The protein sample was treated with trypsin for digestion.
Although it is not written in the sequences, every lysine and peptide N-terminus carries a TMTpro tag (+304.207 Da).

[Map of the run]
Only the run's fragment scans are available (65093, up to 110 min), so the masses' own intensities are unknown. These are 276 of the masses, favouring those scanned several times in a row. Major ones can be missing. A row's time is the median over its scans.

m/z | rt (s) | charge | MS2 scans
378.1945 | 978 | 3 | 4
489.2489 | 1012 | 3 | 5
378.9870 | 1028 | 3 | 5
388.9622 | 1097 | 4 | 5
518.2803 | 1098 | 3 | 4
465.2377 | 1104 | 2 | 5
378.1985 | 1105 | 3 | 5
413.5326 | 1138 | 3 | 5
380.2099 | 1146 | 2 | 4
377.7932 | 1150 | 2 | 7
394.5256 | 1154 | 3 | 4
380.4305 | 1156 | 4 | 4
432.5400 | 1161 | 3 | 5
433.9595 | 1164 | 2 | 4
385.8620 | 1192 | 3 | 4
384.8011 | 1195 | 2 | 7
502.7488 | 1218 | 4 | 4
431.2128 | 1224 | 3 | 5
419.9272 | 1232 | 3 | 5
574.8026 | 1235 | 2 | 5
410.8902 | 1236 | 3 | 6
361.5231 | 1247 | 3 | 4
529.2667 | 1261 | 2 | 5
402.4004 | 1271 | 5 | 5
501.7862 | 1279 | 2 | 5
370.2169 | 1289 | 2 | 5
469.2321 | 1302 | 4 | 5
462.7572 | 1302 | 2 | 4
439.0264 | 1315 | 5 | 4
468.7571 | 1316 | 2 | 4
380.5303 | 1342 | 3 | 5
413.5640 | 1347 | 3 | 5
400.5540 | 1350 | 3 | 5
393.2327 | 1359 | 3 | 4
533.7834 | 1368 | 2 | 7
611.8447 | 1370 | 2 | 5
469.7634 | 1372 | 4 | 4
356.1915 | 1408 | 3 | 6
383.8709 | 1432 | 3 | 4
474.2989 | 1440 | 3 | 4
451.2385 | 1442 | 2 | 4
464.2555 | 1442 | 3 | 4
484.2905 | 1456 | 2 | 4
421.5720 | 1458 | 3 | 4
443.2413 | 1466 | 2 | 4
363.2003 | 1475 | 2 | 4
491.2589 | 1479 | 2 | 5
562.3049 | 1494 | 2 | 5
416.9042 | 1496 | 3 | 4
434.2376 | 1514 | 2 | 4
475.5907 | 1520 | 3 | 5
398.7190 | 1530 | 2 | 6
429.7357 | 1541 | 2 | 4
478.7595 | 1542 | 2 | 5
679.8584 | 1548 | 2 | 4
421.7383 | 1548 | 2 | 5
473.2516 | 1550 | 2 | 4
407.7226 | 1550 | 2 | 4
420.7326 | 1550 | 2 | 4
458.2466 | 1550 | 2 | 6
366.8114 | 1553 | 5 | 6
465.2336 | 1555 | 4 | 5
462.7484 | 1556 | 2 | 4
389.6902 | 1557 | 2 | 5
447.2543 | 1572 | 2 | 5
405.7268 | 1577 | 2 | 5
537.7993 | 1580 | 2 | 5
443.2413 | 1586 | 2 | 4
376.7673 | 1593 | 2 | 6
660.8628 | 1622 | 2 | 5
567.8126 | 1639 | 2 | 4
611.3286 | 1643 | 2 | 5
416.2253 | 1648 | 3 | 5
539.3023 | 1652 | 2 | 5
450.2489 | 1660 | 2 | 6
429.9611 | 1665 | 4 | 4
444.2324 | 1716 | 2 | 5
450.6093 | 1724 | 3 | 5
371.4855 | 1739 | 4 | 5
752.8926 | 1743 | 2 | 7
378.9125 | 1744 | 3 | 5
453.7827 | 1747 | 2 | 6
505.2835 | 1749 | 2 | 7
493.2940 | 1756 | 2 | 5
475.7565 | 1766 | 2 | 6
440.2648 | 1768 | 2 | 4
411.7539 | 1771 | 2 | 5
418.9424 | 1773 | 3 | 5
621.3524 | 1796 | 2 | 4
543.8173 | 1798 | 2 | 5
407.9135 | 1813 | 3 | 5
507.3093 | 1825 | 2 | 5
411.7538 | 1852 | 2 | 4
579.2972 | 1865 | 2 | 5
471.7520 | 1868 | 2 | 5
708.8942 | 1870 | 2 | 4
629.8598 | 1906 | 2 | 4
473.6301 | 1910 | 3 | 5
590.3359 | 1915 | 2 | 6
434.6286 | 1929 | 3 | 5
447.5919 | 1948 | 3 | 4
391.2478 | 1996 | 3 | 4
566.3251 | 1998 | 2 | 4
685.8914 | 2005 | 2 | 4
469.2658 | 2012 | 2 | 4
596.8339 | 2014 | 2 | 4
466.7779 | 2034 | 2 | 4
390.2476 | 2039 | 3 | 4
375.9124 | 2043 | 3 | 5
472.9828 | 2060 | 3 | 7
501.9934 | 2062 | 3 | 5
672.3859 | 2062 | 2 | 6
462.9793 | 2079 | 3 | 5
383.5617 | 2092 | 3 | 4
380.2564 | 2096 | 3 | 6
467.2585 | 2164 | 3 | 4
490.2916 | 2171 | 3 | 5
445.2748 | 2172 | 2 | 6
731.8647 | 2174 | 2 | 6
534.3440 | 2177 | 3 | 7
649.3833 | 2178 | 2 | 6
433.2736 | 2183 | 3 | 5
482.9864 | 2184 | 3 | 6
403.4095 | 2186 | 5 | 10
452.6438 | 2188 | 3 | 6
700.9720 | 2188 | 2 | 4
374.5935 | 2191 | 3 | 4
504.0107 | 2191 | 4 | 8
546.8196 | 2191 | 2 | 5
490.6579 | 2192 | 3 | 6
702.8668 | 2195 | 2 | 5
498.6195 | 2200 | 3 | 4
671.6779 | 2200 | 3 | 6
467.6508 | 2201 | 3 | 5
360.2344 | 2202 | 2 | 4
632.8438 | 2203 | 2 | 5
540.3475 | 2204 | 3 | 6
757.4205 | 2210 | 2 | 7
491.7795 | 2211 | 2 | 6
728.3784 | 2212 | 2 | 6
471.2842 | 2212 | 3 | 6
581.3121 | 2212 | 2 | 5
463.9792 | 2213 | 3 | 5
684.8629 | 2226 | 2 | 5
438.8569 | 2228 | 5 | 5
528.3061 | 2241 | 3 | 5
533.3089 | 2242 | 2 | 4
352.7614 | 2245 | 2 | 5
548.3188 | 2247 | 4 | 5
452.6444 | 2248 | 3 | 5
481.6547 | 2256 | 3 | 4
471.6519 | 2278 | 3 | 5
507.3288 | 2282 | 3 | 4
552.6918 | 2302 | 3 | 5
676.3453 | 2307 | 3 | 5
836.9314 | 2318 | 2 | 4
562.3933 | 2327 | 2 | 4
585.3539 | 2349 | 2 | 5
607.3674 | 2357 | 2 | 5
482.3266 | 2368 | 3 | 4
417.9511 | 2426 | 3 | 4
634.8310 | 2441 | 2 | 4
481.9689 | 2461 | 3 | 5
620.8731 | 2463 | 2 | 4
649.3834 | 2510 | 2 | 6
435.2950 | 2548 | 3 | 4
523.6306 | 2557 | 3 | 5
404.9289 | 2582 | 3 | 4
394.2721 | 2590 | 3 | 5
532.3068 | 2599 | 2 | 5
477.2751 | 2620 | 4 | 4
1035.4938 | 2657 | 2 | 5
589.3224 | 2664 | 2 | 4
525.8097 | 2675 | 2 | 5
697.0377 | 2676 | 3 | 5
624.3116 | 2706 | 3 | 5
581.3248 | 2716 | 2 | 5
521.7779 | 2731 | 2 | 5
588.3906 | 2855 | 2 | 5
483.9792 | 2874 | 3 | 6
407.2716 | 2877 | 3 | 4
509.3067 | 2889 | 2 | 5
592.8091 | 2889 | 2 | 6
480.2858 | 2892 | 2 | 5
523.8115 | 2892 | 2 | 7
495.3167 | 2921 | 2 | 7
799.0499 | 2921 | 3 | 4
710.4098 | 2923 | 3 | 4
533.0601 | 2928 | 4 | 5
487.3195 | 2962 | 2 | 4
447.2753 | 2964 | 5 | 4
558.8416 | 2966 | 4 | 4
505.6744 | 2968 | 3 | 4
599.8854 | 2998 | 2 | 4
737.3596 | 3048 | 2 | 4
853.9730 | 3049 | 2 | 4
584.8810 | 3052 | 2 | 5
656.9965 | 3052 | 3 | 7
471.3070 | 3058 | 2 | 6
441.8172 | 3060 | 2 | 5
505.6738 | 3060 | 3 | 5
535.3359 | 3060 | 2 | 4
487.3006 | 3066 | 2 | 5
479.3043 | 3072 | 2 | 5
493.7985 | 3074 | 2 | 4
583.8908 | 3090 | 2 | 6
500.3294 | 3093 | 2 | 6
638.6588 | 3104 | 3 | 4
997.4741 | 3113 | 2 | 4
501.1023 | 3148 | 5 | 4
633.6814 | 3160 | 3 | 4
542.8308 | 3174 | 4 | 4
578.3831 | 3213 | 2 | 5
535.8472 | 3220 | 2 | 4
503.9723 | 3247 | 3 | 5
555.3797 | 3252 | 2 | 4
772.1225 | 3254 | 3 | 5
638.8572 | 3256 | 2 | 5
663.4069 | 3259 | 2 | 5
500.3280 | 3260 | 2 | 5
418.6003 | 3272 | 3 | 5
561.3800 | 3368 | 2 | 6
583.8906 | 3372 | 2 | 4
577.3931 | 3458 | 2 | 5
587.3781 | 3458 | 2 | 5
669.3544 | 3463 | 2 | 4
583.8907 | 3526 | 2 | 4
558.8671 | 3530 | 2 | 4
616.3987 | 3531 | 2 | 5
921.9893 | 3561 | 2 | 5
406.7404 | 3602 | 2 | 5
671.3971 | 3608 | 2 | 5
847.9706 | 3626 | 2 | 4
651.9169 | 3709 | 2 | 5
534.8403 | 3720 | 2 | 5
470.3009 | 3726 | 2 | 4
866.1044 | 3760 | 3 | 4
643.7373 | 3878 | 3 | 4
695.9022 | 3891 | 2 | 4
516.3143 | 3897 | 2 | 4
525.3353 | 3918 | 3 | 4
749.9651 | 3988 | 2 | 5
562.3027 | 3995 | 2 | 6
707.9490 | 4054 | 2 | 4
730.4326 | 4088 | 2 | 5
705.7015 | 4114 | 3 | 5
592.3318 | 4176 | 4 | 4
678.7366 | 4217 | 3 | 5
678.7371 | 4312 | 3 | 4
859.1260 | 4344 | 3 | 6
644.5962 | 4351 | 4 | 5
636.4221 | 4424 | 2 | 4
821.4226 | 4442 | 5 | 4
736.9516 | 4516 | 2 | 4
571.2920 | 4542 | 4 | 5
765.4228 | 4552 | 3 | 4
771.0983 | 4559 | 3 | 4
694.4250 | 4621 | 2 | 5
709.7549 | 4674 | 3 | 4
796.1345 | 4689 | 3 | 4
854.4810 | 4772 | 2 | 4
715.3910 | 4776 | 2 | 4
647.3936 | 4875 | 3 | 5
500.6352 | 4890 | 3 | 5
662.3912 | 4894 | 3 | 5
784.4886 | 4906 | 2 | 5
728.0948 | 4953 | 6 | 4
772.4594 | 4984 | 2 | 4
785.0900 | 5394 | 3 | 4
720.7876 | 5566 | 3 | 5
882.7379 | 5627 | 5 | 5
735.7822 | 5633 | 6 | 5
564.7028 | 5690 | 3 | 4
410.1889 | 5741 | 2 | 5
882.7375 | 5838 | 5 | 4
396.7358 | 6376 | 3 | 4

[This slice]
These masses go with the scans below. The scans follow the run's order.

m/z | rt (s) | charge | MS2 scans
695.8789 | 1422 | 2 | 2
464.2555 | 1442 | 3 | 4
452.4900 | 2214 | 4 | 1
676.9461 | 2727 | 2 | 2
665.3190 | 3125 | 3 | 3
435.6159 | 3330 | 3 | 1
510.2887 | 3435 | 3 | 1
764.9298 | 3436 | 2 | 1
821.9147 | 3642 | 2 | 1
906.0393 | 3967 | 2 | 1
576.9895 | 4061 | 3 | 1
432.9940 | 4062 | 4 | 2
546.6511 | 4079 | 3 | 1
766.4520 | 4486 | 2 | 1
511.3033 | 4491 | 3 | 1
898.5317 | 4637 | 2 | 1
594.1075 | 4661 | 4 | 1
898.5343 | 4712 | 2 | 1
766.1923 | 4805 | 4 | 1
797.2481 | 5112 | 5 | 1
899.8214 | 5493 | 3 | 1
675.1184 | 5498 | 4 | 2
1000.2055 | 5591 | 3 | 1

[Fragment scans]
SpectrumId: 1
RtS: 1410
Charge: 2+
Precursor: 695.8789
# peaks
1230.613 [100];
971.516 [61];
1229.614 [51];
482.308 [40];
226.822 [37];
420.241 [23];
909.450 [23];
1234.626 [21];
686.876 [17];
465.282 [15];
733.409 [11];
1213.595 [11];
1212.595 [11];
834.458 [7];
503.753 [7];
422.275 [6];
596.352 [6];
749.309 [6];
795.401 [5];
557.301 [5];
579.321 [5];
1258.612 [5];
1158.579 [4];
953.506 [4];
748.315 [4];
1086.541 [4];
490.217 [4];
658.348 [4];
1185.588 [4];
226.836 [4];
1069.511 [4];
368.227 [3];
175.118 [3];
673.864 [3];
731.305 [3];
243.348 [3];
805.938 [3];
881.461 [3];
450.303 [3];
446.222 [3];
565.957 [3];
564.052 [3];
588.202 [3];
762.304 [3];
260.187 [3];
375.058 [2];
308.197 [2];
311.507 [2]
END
Rank 1: DHTHNPPIR (very strong, 99%)
Marked peaks:
971.516  y8
482.308  y4
420.241  b1
909.450  b5
686.876  prec-H2O(2+)
465.282  y4-NH3
733.409  y6
834.458  y7
503.753  b6(2+)
596.352  y5
795.401  b4
557.301  b2
579.321  y5-NH3
953.506  y8-H2O
490.217  int. HTHN
658.348  b3
368.227  y3-NH3
175.118  y1
446.222  b5-H2O(2+)
308.197  int. PPI

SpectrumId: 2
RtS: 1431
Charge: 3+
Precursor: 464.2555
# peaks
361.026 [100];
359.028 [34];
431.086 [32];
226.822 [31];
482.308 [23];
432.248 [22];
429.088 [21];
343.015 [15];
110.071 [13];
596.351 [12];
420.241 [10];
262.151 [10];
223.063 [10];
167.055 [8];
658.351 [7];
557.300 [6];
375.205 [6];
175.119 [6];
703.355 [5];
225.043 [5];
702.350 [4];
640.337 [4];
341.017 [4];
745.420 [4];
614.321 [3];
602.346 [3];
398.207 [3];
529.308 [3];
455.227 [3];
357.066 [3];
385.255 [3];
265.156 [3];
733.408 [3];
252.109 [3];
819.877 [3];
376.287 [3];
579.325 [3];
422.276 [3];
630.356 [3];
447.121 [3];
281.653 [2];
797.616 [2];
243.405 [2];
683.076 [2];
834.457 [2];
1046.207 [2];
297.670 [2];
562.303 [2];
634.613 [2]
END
Same neutral mass as scan 1, in a different charge state and at about the same time. Shared peaks include that scan's b1, b2, b3, y1, y4, y5, y6 and y7.
Rank 1: DHTHNPPIR (very strong, 99%)
Marked peaks:
482.308  y4
110.071  immonium H
596.351  y5
420.241  b1
658.351  b3
557.300  b2
175.119  y1
640.337  b3-H2O
398.207  b4(2+)
529.308  a2
455.227  b5(2+)
385.255  y3
733.408  y6
579.325  y5-NH3
630.356  a3
834.457  y7

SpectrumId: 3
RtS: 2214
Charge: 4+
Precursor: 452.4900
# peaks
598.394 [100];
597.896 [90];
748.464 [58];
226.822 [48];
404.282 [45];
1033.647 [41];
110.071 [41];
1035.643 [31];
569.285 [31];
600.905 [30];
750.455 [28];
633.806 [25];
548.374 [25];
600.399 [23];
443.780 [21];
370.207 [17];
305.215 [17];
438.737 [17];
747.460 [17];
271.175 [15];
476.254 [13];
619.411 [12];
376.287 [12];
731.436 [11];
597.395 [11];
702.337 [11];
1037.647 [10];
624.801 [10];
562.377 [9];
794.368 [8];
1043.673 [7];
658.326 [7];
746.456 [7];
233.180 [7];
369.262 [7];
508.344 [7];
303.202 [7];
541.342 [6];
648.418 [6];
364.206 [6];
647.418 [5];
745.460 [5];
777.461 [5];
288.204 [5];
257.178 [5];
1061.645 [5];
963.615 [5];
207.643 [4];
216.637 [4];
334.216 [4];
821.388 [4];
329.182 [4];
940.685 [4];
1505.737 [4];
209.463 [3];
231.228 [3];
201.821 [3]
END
Rank 1: VHEGELYNETRR (very strong, 99%)
Marked peaks:
404.282  b1
110.071  immonium H
569.285  y9(2+)
633.806  y10(2+)
305.215  cleaved tag
271.175  b2(2+)
476.254  y7(2+)
376.287  a1
702.337  y11(2+)
624.801  y10-H2O(2+)
658.326  y5-NH3
541.342  b2
364.206  b4(2+)
216.637  y3(2+)
821.388  y6-NH3

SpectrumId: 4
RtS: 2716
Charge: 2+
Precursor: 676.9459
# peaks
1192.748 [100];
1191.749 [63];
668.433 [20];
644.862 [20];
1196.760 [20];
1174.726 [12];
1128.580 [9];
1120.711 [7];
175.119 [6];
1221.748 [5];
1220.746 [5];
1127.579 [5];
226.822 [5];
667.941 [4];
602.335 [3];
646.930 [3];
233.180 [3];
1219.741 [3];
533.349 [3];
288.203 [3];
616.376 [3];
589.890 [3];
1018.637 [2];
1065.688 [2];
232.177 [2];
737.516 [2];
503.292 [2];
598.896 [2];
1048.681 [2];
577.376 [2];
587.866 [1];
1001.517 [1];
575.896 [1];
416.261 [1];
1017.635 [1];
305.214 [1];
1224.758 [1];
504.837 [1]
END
Rank 1: KISAGIR (very strong, 99%)
Marked peaks:
668.433  prec-NH3(2+)
175.119  y1
667.941  prec-H2O(2+)
533.349  b5(2+)
288.203  y2
616.376  y6
589.890  b6(2+)
1065.688  b5
737.516  b1
503.292  y5
416.261  y4
305.214  cleaved tag
504.837  b4(2+)

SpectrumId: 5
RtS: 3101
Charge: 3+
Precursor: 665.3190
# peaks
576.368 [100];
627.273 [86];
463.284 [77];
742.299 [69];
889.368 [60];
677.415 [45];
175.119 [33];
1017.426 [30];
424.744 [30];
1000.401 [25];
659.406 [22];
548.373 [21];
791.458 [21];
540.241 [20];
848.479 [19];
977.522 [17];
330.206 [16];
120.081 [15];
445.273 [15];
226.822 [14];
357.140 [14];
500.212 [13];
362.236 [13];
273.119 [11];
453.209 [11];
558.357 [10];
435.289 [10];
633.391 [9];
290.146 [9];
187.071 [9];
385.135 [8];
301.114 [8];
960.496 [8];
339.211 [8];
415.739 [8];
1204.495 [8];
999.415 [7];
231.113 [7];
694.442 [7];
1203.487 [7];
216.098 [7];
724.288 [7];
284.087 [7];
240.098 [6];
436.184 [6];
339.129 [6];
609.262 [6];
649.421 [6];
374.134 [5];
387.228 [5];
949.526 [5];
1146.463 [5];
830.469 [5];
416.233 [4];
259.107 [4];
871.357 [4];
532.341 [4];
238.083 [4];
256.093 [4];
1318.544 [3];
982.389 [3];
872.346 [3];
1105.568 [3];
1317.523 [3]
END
Rank 1: GTLTNGEQFDSSYDR (very strong, 99%)
Marked peaks:
576.368  b3
627.273  y5
463.284  b2
742.299  y6
889.368  y7
677.415  b4
175.119  y1
1017.426  y8
1000.401  y8-NH3
659.406  b4-H2O
548.373  a3
791.458  b5
540.241  y4
848.479  b6
977.522  b7
120.081  immonium F
445.273  b2-H2O
500.212  y8-H2O(2+)
362.236  b1
273.119  y2-NH3
453.209  y3
558.357  b3-H2O
435.289  a2
290.146  y2
187.071  int. GE
301.114  int. NGE
960.496  b7-NH3
1204.495  y10 iso1
999.415  y8-H2O
1203.487  y10
216.098  int. TN
724.288  y6-H2O
436.184  y3-NH3
609.262  y5-H2O
649.421  a4
949.526  a7
1146.463  y9
830.469  b6-H2O
871.357  y7-H2O
872.346  y7-NH3
1317.523  y11

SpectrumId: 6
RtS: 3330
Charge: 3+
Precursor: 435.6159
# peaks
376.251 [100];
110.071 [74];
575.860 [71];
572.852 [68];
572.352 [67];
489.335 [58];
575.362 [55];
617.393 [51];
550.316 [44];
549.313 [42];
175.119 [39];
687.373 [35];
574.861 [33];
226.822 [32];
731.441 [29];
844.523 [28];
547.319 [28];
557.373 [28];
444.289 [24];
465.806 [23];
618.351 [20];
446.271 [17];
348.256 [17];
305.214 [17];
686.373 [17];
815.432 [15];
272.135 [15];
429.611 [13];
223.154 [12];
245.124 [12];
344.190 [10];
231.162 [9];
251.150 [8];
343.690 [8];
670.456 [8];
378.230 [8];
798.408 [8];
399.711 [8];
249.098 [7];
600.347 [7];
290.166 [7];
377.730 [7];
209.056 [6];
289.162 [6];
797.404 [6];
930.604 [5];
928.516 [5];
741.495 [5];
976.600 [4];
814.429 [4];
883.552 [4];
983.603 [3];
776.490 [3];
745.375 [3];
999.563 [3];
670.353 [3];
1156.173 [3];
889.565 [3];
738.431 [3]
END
Rank 1: RILATALSR (very strong, 99%)
Marked peaks:
175.119  y1
731.441  y7
844.523  y8
547.319  y5
557.373  b2-NH3
465.806  b6(2+)
618.351  y6
446.271  y4
305.214  cleaved tag
429.611  prec-H2O(3+)
245.124  y2-NH3
231.162  b1(2+)
670.456  b3-NH3
600.347  y6-H2O
930.604  b6
741.495  b4-NH3
Likely co-fragmented peptide: AIQHIFNR/3 at m/z 434.92, with y2 289.162, b2 489.335, y4 549.313, b3 617.393, y5 686.373, y6 814.429

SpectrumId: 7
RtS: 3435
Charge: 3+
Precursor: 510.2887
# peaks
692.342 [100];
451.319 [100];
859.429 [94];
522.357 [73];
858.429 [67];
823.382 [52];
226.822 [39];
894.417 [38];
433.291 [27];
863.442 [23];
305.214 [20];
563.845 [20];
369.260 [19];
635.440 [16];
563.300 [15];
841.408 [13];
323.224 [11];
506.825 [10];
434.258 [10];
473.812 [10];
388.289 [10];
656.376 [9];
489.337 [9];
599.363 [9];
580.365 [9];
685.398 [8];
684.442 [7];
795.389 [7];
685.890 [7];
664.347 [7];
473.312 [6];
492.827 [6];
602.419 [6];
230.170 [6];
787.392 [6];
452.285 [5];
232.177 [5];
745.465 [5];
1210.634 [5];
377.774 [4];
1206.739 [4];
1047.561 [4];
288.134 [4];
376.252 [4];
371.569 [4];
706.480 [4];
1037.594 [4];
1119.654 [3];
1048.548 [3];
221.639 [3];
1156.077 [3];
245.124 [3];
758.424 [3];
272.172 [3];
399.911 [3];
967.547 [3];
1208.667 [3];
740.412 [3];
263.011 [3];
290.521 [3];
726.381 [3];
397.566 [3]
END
Rank 1: EEEMALAK (very strong, 99%)
Marked peaks:
692.342  b3
451.319  y1
522.357  y2
823.382  b4
894.417  b5
305.214  cleaved tag
635.440  y3
563.300  b2
434.258  b1
795.389  a4
664.347  a3
706.480  y4

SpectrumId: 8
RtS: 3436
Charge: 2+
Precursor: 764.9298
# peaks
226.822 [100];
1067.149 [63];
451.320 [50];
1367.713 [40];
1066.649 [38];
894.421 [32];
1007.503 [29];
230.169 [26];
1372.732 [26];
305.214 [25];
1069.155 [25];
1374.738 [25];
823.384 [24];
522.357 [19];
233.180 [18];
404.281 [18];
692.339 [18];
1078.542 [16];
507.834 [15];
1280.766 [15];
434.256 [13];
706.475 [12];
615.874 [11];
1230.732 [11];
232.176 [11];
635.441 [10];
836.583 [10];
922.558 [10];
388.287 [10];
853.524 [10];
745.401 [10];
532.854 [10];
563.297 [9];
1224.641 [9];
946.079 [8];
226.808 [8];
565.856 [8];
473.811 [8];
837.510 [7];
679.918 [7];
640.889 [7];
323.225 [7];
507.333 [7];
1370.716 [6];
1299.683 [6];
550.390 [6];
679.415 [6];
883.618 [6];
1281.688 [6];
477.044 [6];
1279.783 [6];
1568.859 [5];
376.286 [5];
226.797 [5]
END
Same neutral mass as scan 7, in a different charge state and at about the same time. The peaks in common include that scan's b2, b3, b4, b5, y1, y2, y3 and y4.
Rank 1: EEEMALAK (very strong, 99%)
Marked peaks:
451.320  y1
894.421  b5
1007.503  b6
305.214  cleaved tag
823.384  b4
522.357  y2
692.339  b3
1078.542  b7
434.256  b1
706.475  y4
635.441  y3
563.297  b2
837.510  y5

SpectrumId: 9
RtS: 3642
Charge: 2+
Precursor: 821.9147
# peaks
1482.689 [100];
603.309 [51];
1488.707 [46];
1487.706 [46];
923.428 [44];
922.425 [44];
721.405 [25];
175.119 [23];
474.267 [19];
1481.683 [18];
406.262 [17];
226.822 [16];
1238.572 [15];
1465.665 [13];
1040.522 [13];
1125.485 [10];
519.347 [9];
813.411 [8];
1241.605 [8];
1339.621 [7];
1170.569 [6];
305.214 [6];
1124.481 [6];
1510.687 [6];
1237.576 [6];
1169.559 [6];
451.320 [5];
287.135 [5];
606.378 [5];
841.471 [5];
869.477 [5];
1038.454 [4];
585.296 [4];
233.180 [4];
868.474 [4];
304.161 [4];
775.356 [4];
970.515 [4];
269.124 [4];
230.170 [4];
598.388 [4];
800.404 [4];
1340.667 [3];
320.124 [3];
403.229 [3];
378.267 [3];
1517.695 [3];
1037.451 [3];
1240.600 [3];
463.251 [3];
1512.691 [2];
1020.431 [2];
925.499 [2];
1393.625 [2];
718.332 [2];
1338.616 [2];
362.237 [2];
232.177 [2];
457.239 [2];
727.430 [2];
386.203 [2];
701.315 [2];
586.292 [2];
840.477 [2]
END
Rank 1: TLSDFGDEAVER (very strong, 99%)
Marked peaks:
603.309  y5
923.428  y8 iso1
922.425  y8
721.405  b4
175.119  y1
474.267  y4
406.262  b1
1040.522  b7
519.347  b2
1170.569  b8 iso1
305.214  cleaved tag
1124.481  y10
1237.576  y11
1169.559  b8
287.135  y2-NH3
606.378  b3
585.296  y5-H2O
868.474  b5
304.161  y2
775.356  y7
320.124  int. DFG
403.229  y3
378.267  a1
1037.451  y9
1240.600  b9
1020.431  y9-NH3
925.499  b6
718.332  y6
457.239  y4-NH3
386.203  y3-NH3
701.315  y6-NH3
840.477  a5

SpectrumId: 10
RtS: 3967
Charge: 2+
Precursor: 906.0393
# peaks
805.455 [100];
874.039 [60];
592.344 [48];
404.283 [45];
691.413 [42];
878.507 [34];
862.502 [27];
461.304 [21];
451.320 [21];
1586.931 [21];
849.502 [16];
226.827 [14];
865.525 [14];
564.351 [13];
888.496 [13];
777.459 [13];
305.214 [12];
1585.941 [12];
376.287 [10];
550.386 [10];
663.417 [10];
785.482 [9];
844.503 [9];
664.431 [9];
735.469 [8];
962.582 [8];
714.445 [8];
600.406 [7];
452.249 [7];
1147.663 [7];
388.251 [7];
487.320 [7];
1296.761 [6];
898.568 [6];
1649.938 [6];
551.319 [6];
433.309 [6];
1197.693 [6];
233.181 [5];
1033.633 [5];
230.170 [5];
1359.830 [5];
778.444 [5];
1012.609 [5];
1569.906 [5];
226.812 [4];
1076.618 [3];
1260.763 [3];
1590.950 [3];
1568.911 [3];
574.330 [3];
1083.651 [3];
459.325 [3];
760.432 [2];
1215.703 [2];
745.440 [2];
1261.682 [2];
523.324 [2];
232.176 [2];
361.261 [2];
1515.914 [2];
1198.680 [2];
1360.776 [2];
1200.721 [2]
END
Rank 1: M(+15.99)VINALNANVK (very strong, 99%)
Marked peaks:
874.039  prec-CH4SO(2+)
451.320  y1
849.502  y5
305.214  cleaved tag
550.386  y2
785.482  b5-CH4SO
664.431  y3
735.469  y4
962.582  b6
714.445  b4-CH4SO
600.406  b3-CH4SO
452.249  b1
1147.663  b8
487.320  b2-CH4SO
1296.761  b10-CH4SO
898.568  b6-CH4SO
551.319  b2
433.309  y1-H2O
1197.693  b9-CH4SO
1033.633  y7
1359.830  y10
778.444  b4
1012.609  b7-CH4SO
1076.618  b7
1260.763  y9
1083.651  b8-CH4SO
760.432  b4-H2O
1261.682  b9
523.324  a2
1360.776  b10

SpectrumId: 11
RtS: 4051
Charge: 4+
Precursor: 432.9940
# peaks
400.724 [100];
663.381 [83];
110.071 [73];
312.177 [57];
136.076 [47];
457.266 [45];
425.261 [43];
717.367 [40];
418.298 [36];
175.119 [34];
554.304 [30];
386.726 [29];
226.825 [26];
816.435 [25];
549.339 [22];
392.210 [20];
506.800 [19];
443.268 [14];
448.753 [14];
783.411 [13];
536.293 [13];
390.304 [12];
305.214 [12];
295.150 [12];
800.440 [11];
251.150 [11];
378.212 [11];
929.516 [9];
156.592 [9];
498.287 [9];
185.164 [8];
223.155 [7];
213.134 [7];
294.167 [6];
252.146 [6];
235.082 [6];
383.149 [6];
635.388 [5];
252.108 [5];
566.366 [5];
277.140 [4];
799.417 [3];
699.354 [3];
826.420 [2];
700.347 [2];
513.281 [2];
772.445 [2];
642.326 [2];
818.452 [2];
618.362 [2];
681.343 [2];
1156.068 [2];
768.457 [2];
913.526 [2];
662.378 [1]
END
Rank 1: IMNHLVYELHR (very strong, 99%)
Marked peaks:
400.724  b4(2+)
663.381  b3
110.071  immonium H
312.177  y2
136.076  immonium Y
457.266  b5(2+)
425.261  y3
717.367  y5
418.298  b1
175.119  y1
554.304  y4
816.435  y6
549.339  b2
392.210  b4-NH3(2+)
506.800  b6(2+)
448.753  b5-NH3(2+)
783.411  b4-NH3
536.293  y4-H2O
390.304  a1
305.214  cleaved tag
295.150  y2-NH3
800.440  b4
251.150  int. HL
929.516  y7
156.592  y2(2+)
498.287  b6-NH3(2+)
223.155  int. HL-CO
213.134  y3(2+)
294.167  y2-H2O
383.149  int. MNH
635.388  a3
252.108  int. NH
699.354  y5-H2O
700.347  y5-NH3
513.281  int. HLVY
772.445  a4
913.526  b5

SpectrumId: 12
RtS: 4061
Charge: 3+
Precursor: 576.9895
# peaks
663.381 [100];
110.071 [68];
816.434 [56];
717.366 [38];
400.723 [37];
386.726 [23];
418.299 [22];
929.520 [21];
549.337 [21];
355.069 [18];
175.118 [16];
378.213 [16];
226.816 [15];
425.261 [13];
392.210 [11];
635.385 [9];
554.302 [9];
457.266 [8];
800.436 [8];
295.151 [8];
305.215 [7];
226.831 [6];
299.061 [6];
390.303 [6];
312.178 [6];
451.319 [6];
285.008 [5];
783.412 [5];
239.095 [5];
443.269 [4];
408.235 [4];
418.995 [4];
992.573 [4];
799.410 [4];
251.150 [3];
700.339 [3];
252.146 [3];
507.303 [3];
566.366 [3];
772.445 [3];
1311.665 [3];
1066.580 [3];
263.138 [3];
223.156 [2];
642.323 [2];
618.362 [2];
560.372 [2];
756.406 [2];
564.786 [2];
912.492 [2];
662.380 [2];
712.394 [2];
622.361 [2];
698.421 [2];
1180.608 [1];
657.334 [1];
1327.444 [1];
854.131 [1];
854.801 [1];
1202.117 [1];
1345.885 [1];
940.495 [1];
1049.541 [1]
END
Same neutral mass as scan 11, at another charge and at about the same time. Recurring here: scan 11's b5(2+), y1, y2, y3, y4, y5, y6 and y7.
Rank 1: IMNHLVYELHR (very strong, 99%)
Marked peaks:
663.381  b3
110.071  immonium H
816.434  y6
717.366  y5
400.723  b4(2+)
418.299  b1
929.520  y7
549.337  b2
175.118  y1
425.261  y3
392.210  b4-NH3(2+)
635.385  a3
554.302  y4
457.266  b5(2+)
800.436  b4
295.151  y2-NH3
305.215  cleaved tag
390.303  a1
312.178  y2
783.412  b4-NH3
408.235  y3-NH3
799.410  y6-NH3
251.150  int. HL
700.339  y5-NH3
772.445  a4
1311.665  y10
1066.580  y8
263.138  int. VY
223.156  int. HL-CO
912.492  y7-NH3
1180.608  y9
1049.541  y8-NH3

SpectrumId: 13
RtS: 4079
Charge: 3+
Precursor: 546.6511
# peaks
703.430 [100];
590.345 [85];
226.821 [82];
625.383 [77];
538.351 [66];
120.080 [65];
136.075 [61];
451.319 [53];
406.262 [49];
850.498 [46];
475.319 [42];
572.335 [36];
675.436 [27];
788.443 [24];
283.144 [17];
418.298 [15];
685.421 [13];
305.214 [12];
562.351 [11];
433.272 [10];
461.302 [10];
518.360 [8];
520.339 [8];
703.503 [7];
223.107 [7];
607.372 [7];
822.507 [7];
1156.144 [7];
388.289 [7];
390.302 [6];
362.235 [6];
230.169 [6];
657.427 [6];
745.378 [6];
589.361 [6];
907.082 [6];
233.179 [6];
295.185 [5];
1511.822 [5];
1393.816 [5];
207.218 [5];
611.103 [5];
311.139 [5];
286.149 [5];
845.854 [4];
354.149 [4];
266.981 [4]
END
Rank 1: TPSIFYSSK (very strong, 99%)
Marked peaks:
703.430  b4
590.345  b3
625.383  y3
538.351  y2
120.080  immonium F
136.075  immonium Y
451.319  y1
406.262  b1
850.498  b5
475.319  a2
572.335  b3-H2O
675.436  a4
788.443  y4
283.144  int. FY-CO
685.421  b4-H2O
305.214  cleaved tag
562.351  a3
520.339  y2-H2O
607.372  y3-H2O
822.507  a5
311.139  int. FY

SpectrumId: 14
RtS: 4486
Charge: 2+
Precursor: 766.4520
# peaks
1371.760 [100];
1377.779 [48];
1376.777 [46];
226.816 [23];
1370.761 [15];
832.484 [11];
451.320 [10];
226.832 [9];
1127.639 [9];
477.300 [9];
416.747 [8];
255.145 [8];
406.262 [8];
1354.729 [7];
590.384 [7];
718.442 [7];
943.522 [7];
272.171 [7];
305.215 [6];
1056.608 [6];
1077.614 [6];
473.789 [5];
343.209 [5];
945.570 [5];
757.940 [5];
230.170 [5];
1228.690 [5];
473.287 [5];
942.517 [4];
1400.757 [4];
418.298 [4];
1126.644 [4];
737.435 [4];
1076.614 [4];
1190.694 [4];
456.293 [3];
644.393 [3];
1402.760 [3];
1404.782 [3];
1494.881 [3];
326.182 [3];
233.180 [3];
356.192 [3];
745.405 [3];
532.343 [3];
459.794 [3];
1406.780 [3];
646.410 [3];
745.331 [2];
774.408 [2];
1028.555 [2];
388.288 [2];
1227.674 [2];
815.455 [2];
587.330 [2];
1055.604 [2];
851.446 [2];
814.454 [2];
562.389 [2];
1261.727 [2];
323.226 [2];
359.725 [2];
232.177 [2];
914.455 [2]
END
Rank 1: TALQNIMLAPR (very strong, 99%)
Marked peaks:
832.484  b5
477.300  b2
255.145  y2-NH3
406.262  b1
590.384  b3
718.442  b4
272.171  y2
305.215  cleaved tag
343.209  y3
945.570  b6
757.940  prec-NH3(2+)
942.517  y8
1126.644  y10
1076.614  b7
456.293  y4
326.182  y3-NH3
356.192  int. LQN
815.455  b5-NH3
587.330  y5
1055.604  y9
814.454  y7
562.389  a3

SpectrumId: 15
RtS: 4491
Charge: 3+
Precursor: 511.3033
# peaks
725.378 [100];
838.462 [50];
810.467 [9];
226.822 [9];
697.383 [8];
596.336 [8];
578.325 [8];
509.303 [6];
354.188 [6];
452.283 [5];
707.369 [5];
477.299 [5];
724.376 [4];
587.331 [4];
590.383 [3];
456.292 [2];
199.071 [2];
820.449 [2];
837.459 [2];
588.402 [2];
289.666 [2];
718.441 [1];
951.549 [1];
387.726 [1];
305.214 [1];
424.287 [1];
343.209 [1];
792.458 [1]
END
The same neutral mass as scan 14, at another charge and at about the same time. Recurring here: scan 14's b2, b3, b4, y3, y4 and y5.
Rank 1: TALQNIMLAPR (strong, 90%)
Marked peaks:
477.299  b2
587.331  y5
590.383  b3
456.292  y4
718.441  b4
305.214  cleaved tag
343.209  y3

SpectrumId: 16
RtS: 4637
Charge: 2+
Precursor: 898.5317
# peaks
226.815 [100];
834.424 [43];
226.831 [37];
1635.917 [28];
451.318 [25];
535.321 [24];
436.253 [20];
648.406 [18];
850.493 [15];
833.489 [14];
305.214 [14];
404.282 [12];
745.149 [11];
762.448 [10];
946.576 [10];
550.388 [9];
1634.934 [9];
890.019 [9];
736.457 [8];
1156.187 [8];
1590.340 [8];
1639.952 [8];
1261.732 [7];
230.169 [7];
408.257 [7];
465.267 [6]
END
Rank 1: MVINALNAN(+0.98)VK (strong, 85%); or MVINALN(+0.98)ANVK (very weak, 5%)
Too few site-determining ions to place the modification firmly.
Marked peaks for the leading candidate:
451.318  y1
535.321  b2
436.253  b1
648.406  b3
850.493  y5
833.489  b5
305.214  cleaved tag
762.448  b4
946.576  b6
550.388  y2
890.019  prec-NH3(2+)
736.457  y4
1261.732  y9
408.257  a1

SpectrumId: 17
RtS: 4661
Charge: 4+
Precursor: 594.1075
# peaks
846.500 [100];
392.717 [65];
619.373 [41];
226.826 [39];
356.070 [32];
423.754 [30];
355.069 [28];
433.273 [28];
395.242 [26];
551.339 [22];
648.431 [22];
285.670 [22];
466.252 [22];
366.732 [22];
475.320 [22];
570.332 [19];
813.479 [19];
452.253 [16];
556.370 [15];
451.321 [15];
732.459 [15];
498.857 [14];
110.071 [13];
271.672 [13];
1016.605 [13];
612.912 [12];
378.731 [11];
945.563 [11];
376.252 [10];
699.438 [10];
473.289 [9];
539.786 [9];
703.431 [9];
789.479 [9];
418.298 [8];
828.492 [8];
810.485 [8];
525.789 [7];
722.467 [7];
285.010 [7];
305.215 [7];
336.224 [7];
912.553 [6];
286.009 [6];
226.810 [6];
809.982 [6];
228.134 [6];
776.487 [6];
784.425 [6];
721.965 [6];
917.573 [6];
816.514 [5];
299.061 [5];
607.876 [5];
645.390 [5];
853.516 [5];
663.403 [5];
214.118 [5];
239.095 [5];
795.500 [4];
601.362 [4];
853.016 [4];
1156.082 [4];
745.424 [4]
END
Rank 1: QHVDFFALDLKK (very strong, 99%)
Marked peaks:
392.717  b4(2+)
433.273  b1
648.431  y6(2+)
285.670  b2(2+)
466.252  b5(2+)
570.332  b2
556.370  y4(2+)
451.321  y1
498.857  y3(2+)
110.071  immonium H
612.912  y5(2+)
539.786  b6(2+)
722.467  y7(2+) iso1
305.215  cleaved tag
784.425  b4
721.965  y7(2+)
853.516  y9(2+) iso1
795.500  y8(2+)
853.016  y9(2+)

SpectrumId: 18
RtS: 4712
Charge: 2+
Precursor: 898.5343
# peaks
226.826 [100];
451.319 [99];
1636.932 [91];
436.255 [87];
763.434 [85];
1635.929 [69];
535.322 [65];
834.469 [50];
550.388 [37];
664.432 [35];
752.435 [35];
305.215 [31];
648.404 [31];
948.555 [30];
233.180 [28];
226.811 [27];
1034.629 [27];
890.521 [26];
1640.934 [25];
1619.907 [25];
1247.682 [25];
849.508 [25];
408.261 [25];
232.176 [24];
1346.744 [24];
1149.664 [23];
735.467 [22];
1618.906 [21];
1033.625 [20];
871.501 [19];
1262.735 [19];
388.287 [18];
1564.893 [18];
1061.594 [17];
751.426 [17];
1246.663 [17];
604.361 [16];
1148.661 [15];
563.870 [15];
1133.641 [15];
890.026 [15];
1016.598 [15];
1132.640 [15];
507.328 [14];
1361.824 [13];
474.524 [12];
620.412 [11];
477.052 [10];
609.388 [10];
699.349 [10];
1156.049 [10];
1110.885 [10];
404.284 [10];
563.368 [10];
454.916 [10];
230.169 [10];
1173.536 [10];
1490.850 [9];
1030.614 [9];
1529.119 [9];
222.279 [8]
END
The same precursor as scan 16. A modification may sit on another residue here, which would move the fragments between the two sites. Shared peaks include scan 16's b1, b2, b3, y1 and y2.
Rank 1: MVIN(+0.98)ALNANVK (very strong, 99%)
Marked peaks:
451.319  y1
436.255  b1
763.434  b4
535.322  b2
834.469  b5
550.388  y2
664.432  y3
305.215  cleaved tag
648.404  b3
890.521  prec-NH3(2+) iso1
849.508  y5
408.261  a1
735.467  y4
1033.625  y7
1061.594  b7
1246.663  b9
1148.661  y8
1133.641  b8 iso1
890.026  prec-NH3(2+)
1016.598  y7-NH3
1132.640  b8
507.328  a2
620.412  a3

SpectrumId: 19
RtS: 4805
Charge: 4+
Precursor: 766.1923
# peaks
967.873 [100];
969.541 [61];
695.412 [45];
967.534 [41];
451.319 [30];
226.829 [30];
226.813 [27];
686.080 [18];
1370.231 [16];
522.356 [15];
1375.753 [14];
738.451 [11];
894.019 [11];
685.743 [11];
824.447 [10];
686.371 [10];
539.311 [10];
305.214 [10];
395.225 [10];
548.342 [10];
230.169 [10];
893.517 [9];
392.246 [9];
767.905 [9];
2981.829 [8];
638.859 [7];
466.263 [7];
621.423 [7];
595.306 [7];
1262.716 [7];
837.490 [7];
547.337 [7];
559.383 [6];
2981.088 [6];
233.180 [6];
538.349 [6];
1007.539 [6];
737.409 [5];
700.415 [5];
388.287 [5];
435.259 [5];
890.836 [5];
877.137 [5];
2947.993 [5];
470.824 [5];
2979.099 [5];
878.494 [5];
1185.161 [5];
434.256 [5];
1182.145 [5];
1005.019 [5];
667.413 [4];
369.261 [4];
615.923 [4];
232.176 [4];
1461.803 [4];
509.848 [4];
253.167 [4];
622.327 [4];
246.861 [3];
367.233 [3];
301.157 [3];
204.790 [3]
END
Rank 1: SFPIEELRPFASENSLGKK (strong, 90%)
Marked peaks:
451.319  y1
686.080  y13(3+) iso1
894.019  y11(2+) iso1
685.743  y13(3+)
539.311  b2
305.214  cleaved tag
893.517  y11(2+)
392.246  b1
638.859  b8(2+)
1007.539  b6
890.836  y18(3+)
470.824  y3(2+)
878.494  b5
1005.019  b15(2+)

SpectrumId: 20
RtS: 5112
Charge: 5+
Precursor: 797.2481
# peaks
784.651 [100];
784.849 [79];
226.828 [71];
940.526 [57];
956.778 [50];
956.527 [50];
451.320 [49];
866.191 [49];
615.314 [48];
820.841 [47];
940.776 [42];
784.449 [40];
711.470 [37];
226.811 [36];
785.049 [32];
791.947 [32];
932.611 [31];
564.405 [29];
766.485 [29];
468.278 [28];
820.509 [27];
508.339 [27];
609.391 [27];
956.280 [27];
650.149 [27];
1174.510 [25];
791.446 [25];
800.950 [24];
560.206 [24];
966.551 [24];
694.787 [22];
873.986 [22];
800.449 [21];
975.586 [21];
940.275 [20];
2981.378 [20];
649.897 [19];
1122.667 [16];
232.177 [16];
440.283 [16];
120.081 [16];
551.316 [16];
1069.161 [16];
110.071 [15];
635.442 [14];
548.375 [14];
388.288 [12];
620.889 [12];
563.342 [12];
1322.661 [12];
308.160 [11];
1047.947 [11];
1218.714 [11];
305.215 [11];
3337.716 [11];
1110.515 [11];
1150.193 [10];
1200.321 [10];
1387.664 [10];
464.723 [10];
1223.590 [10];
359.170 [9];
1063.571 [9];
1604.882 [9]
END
Rank 1: YM(+15.99)PESMDIVHYVDKLDGKPLLTGK (very strong, 99%)
Marked peaks:
784.651  prec-CH4SO(5+) iso1
784.849  prec-CH4SO(5+) iso2
451.320  y1
866.191  y15(3+)
615.314  b2
820.841  y14(3+) iso1
784.449  prec-CH4SO(5+)
711.470  y8(2+)
785.049  prec-CH4SO(5+) iso3
932.611  y6
468.278  b1
820.509  y14(3+)
508.339  y2
609.391  y3
1174.510  b7
560.206  int. PESMD
694.787  y11(3+)
440.283  a1
551.316  b2-CH4SO
110.071  immonium H
1322.661  b9-CH4SO
1047.947  y20(3+)
305.215  cleaved tag
1110.515  b7-CH4SO
1223.590  b8-CH4SO

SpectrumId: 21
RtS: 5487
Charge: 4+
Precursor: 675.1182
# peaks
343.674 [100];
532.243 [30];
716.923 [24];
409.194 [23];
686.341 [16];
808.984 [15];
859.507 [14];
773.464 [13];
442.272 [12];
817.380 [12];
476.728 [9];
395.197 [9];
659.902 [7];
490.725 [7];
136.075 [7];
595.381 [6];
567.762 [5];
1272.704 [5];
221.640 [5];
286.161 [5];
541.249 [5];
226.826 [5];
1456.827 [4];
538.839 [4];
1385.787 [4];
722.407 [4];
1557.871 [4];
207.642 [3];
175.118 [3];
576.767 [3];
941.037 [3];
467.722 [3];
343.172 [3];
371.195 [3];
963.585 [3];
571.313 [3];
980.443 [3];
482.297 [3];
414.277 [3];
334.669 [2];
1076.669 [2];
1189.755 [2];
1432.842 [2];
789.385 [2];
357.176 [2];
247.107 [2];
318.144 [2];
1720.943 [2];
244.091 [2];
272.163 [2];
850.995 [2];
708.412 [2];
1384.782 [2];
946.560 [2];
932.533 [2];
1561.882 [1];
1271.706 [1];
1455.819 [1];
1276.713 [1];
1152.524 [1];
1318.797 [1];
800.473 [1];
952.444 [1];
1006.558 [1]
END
Rank 1: HEDMYTAINELINKLER (very strong, 99%)
Marked peaks:
343.674  b3(2+)
532.243  b6-H2O(2+)
716.923  y9(2+)
409.194  b4(2+)
686.341  b3
808.984  y11(2+)
859.507  y12(2+)
773.464  y10(2+)
442.272  b1
817.380  b4
659.902  y8(2+)
490.725  b5(2+)
136.075  immonium Y
595.381  y7(2+)
567.762  b7-H2O(2+)
221.640  b1(2+)
286.161  b2(2+)
541.249  b6(2+)
538.839  y6(2+)
175.118  y1
576.767  b7(2+)
941.037  y13(2+)
963.585  y5
571.313  b2
980.443  b5
482.297  y5(2+)
414.277  a1
334.669  b3-H2O(2+)
1076.669  y6
1189.755  y7
1432.842  y9
789.385  a4
357.176  int. INE
244.091  int. NE
850.995  y12-NH3(2+)
708.412  y9-NH3(2+)
946.560  y5-NH3
932.533  y13-NH3(2+)
1152.524  b7
1318.797  y8
800.473  y11-NH3(2+)
952.444  a5
1006.558  y14(2+)

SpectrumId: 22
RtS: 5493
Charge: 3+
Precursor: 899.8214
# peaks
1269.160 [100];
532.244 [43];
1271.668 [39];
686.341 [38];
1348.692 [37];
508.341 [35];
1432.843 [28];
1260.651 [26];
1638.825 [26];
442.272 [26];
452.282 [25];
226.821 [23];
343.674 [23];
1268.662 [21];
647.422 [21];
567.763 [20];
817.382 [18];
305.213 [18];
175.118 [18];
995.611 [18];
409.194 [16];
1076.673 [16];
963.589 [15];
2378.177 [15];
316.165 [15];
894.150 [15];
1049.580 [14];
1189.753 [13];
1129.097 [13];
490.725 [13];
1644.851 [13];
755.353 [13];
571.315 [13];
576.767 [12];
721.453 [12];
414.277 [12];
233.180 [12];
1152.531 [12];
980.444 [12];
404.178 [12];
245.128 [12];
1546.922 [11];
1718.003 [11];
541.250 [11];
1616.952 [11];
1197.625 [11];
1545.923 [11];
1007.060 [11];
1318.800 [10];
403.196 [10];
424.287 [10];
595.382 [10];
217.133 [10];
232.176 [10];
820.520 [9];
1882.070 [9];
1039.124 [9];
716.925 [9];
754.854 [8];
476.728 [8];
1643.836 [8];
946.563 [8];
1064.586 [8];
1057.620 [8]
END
Same neutral mass as scan 21, in a different charge state and at about the same time. Shared peaks include that scan's y1, y5, y6, y7, y7(2+), y8, y9 and y9(2+).
Rank 1: HEDMYTAINELINKLER (very strong, 99%)
Marked peaks:
532.244  b6-H2O(2+)
686.341  b3
1432.843  y9
442.272  b1
343.674  b3(2+)
567.763  b7-H2O(2+)
817.382  b4
305.213  cleaved tag
175.118  y1
409.194  b4(2+)
1076.673  y6
963.589  y5
894.150  prec-NH3(3+)
1189.753  y7
490.725  b5(2+)
755.353  b10(2+) iso1
571.315  b2
576.767  b7(2+)
414.277  a1
1152.531  b7
980.444  b5
1546.922  y10 iso1
1718.003  y12
541.250  b6(2+)
1616.952  y11
1545.923  y10
1318.800  y8
595.382  y7(2+)
716.925  y9(2+)
754.854  b10(2+)
946.563  y5-NH3

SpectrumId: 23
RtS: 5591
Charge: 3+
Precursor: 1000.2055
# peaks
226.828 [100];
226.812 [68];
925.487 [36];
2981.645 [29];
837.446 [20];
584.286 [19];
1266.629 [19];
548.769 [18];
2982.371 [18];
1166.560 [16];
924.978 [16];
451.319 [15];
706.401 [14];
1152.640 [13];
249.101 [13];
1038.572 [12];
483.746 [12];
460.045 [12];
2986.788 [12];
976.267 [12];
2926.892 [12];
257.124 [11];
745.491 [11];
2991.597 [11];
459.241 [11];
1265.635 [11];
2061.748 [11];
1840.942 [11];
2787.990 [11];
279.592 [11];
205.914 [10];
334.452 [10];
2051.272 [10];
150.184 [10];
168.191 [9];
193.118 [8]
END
Rank 1: QSSVMEEAVQQLNVIISGNTDK (strong, 90%)
Marked peaks:
925.487  y6
837.446  b5
1166.560  b8
451.319  y1
706.401  b4
1038.572  y7
1265.635  b9

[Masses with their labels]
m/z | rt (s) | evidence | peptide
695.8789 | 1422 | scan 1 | DHTHNPPIR
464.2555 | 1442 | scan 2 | DHTHNPPIR
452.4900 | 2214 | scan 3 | VHEGELYNETRR
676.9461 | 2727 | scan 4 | KISAGIR
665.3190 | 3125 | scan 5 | GTLTNGEQFDSSYDR
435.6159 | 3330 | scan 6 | RILATALSR
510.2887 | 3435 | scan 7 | EEEMALAK
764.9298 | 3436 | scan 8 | EEEMALAK
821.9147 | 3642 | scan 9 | TLSDFGDEAVER
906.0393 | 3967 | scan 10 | M(+15.99)VINALNANVK
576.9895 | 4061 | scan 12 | IMNHLVYELHR
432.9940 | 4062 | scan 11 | IMNHLVYELHR
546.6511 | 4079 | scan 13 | TPSIFYSSK
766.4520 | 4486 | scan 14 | TALQNIMLAPR
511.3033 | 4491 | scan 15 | TALQNIMLAPR
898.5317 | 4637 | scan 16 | MVINALNAN(+0.98)VK (site uncertain)
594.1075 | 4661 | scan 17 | QHVDFFALDLKK
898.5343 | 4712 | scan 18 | MVIN(+0.98)ALNANVK
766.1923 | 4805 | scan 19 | SFPIEELRPFASENSLGKK
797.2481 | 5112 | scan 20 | YM(+15.99)PESMDIVHYVDKLDGKPLLTGK
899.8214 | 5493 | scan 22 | HEDMYTAINELINKLER
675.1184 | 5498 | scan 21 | HEDMYTAINELINKLER
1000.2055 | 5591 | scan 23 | QSSVMEEAVQQLNVIISGNTDK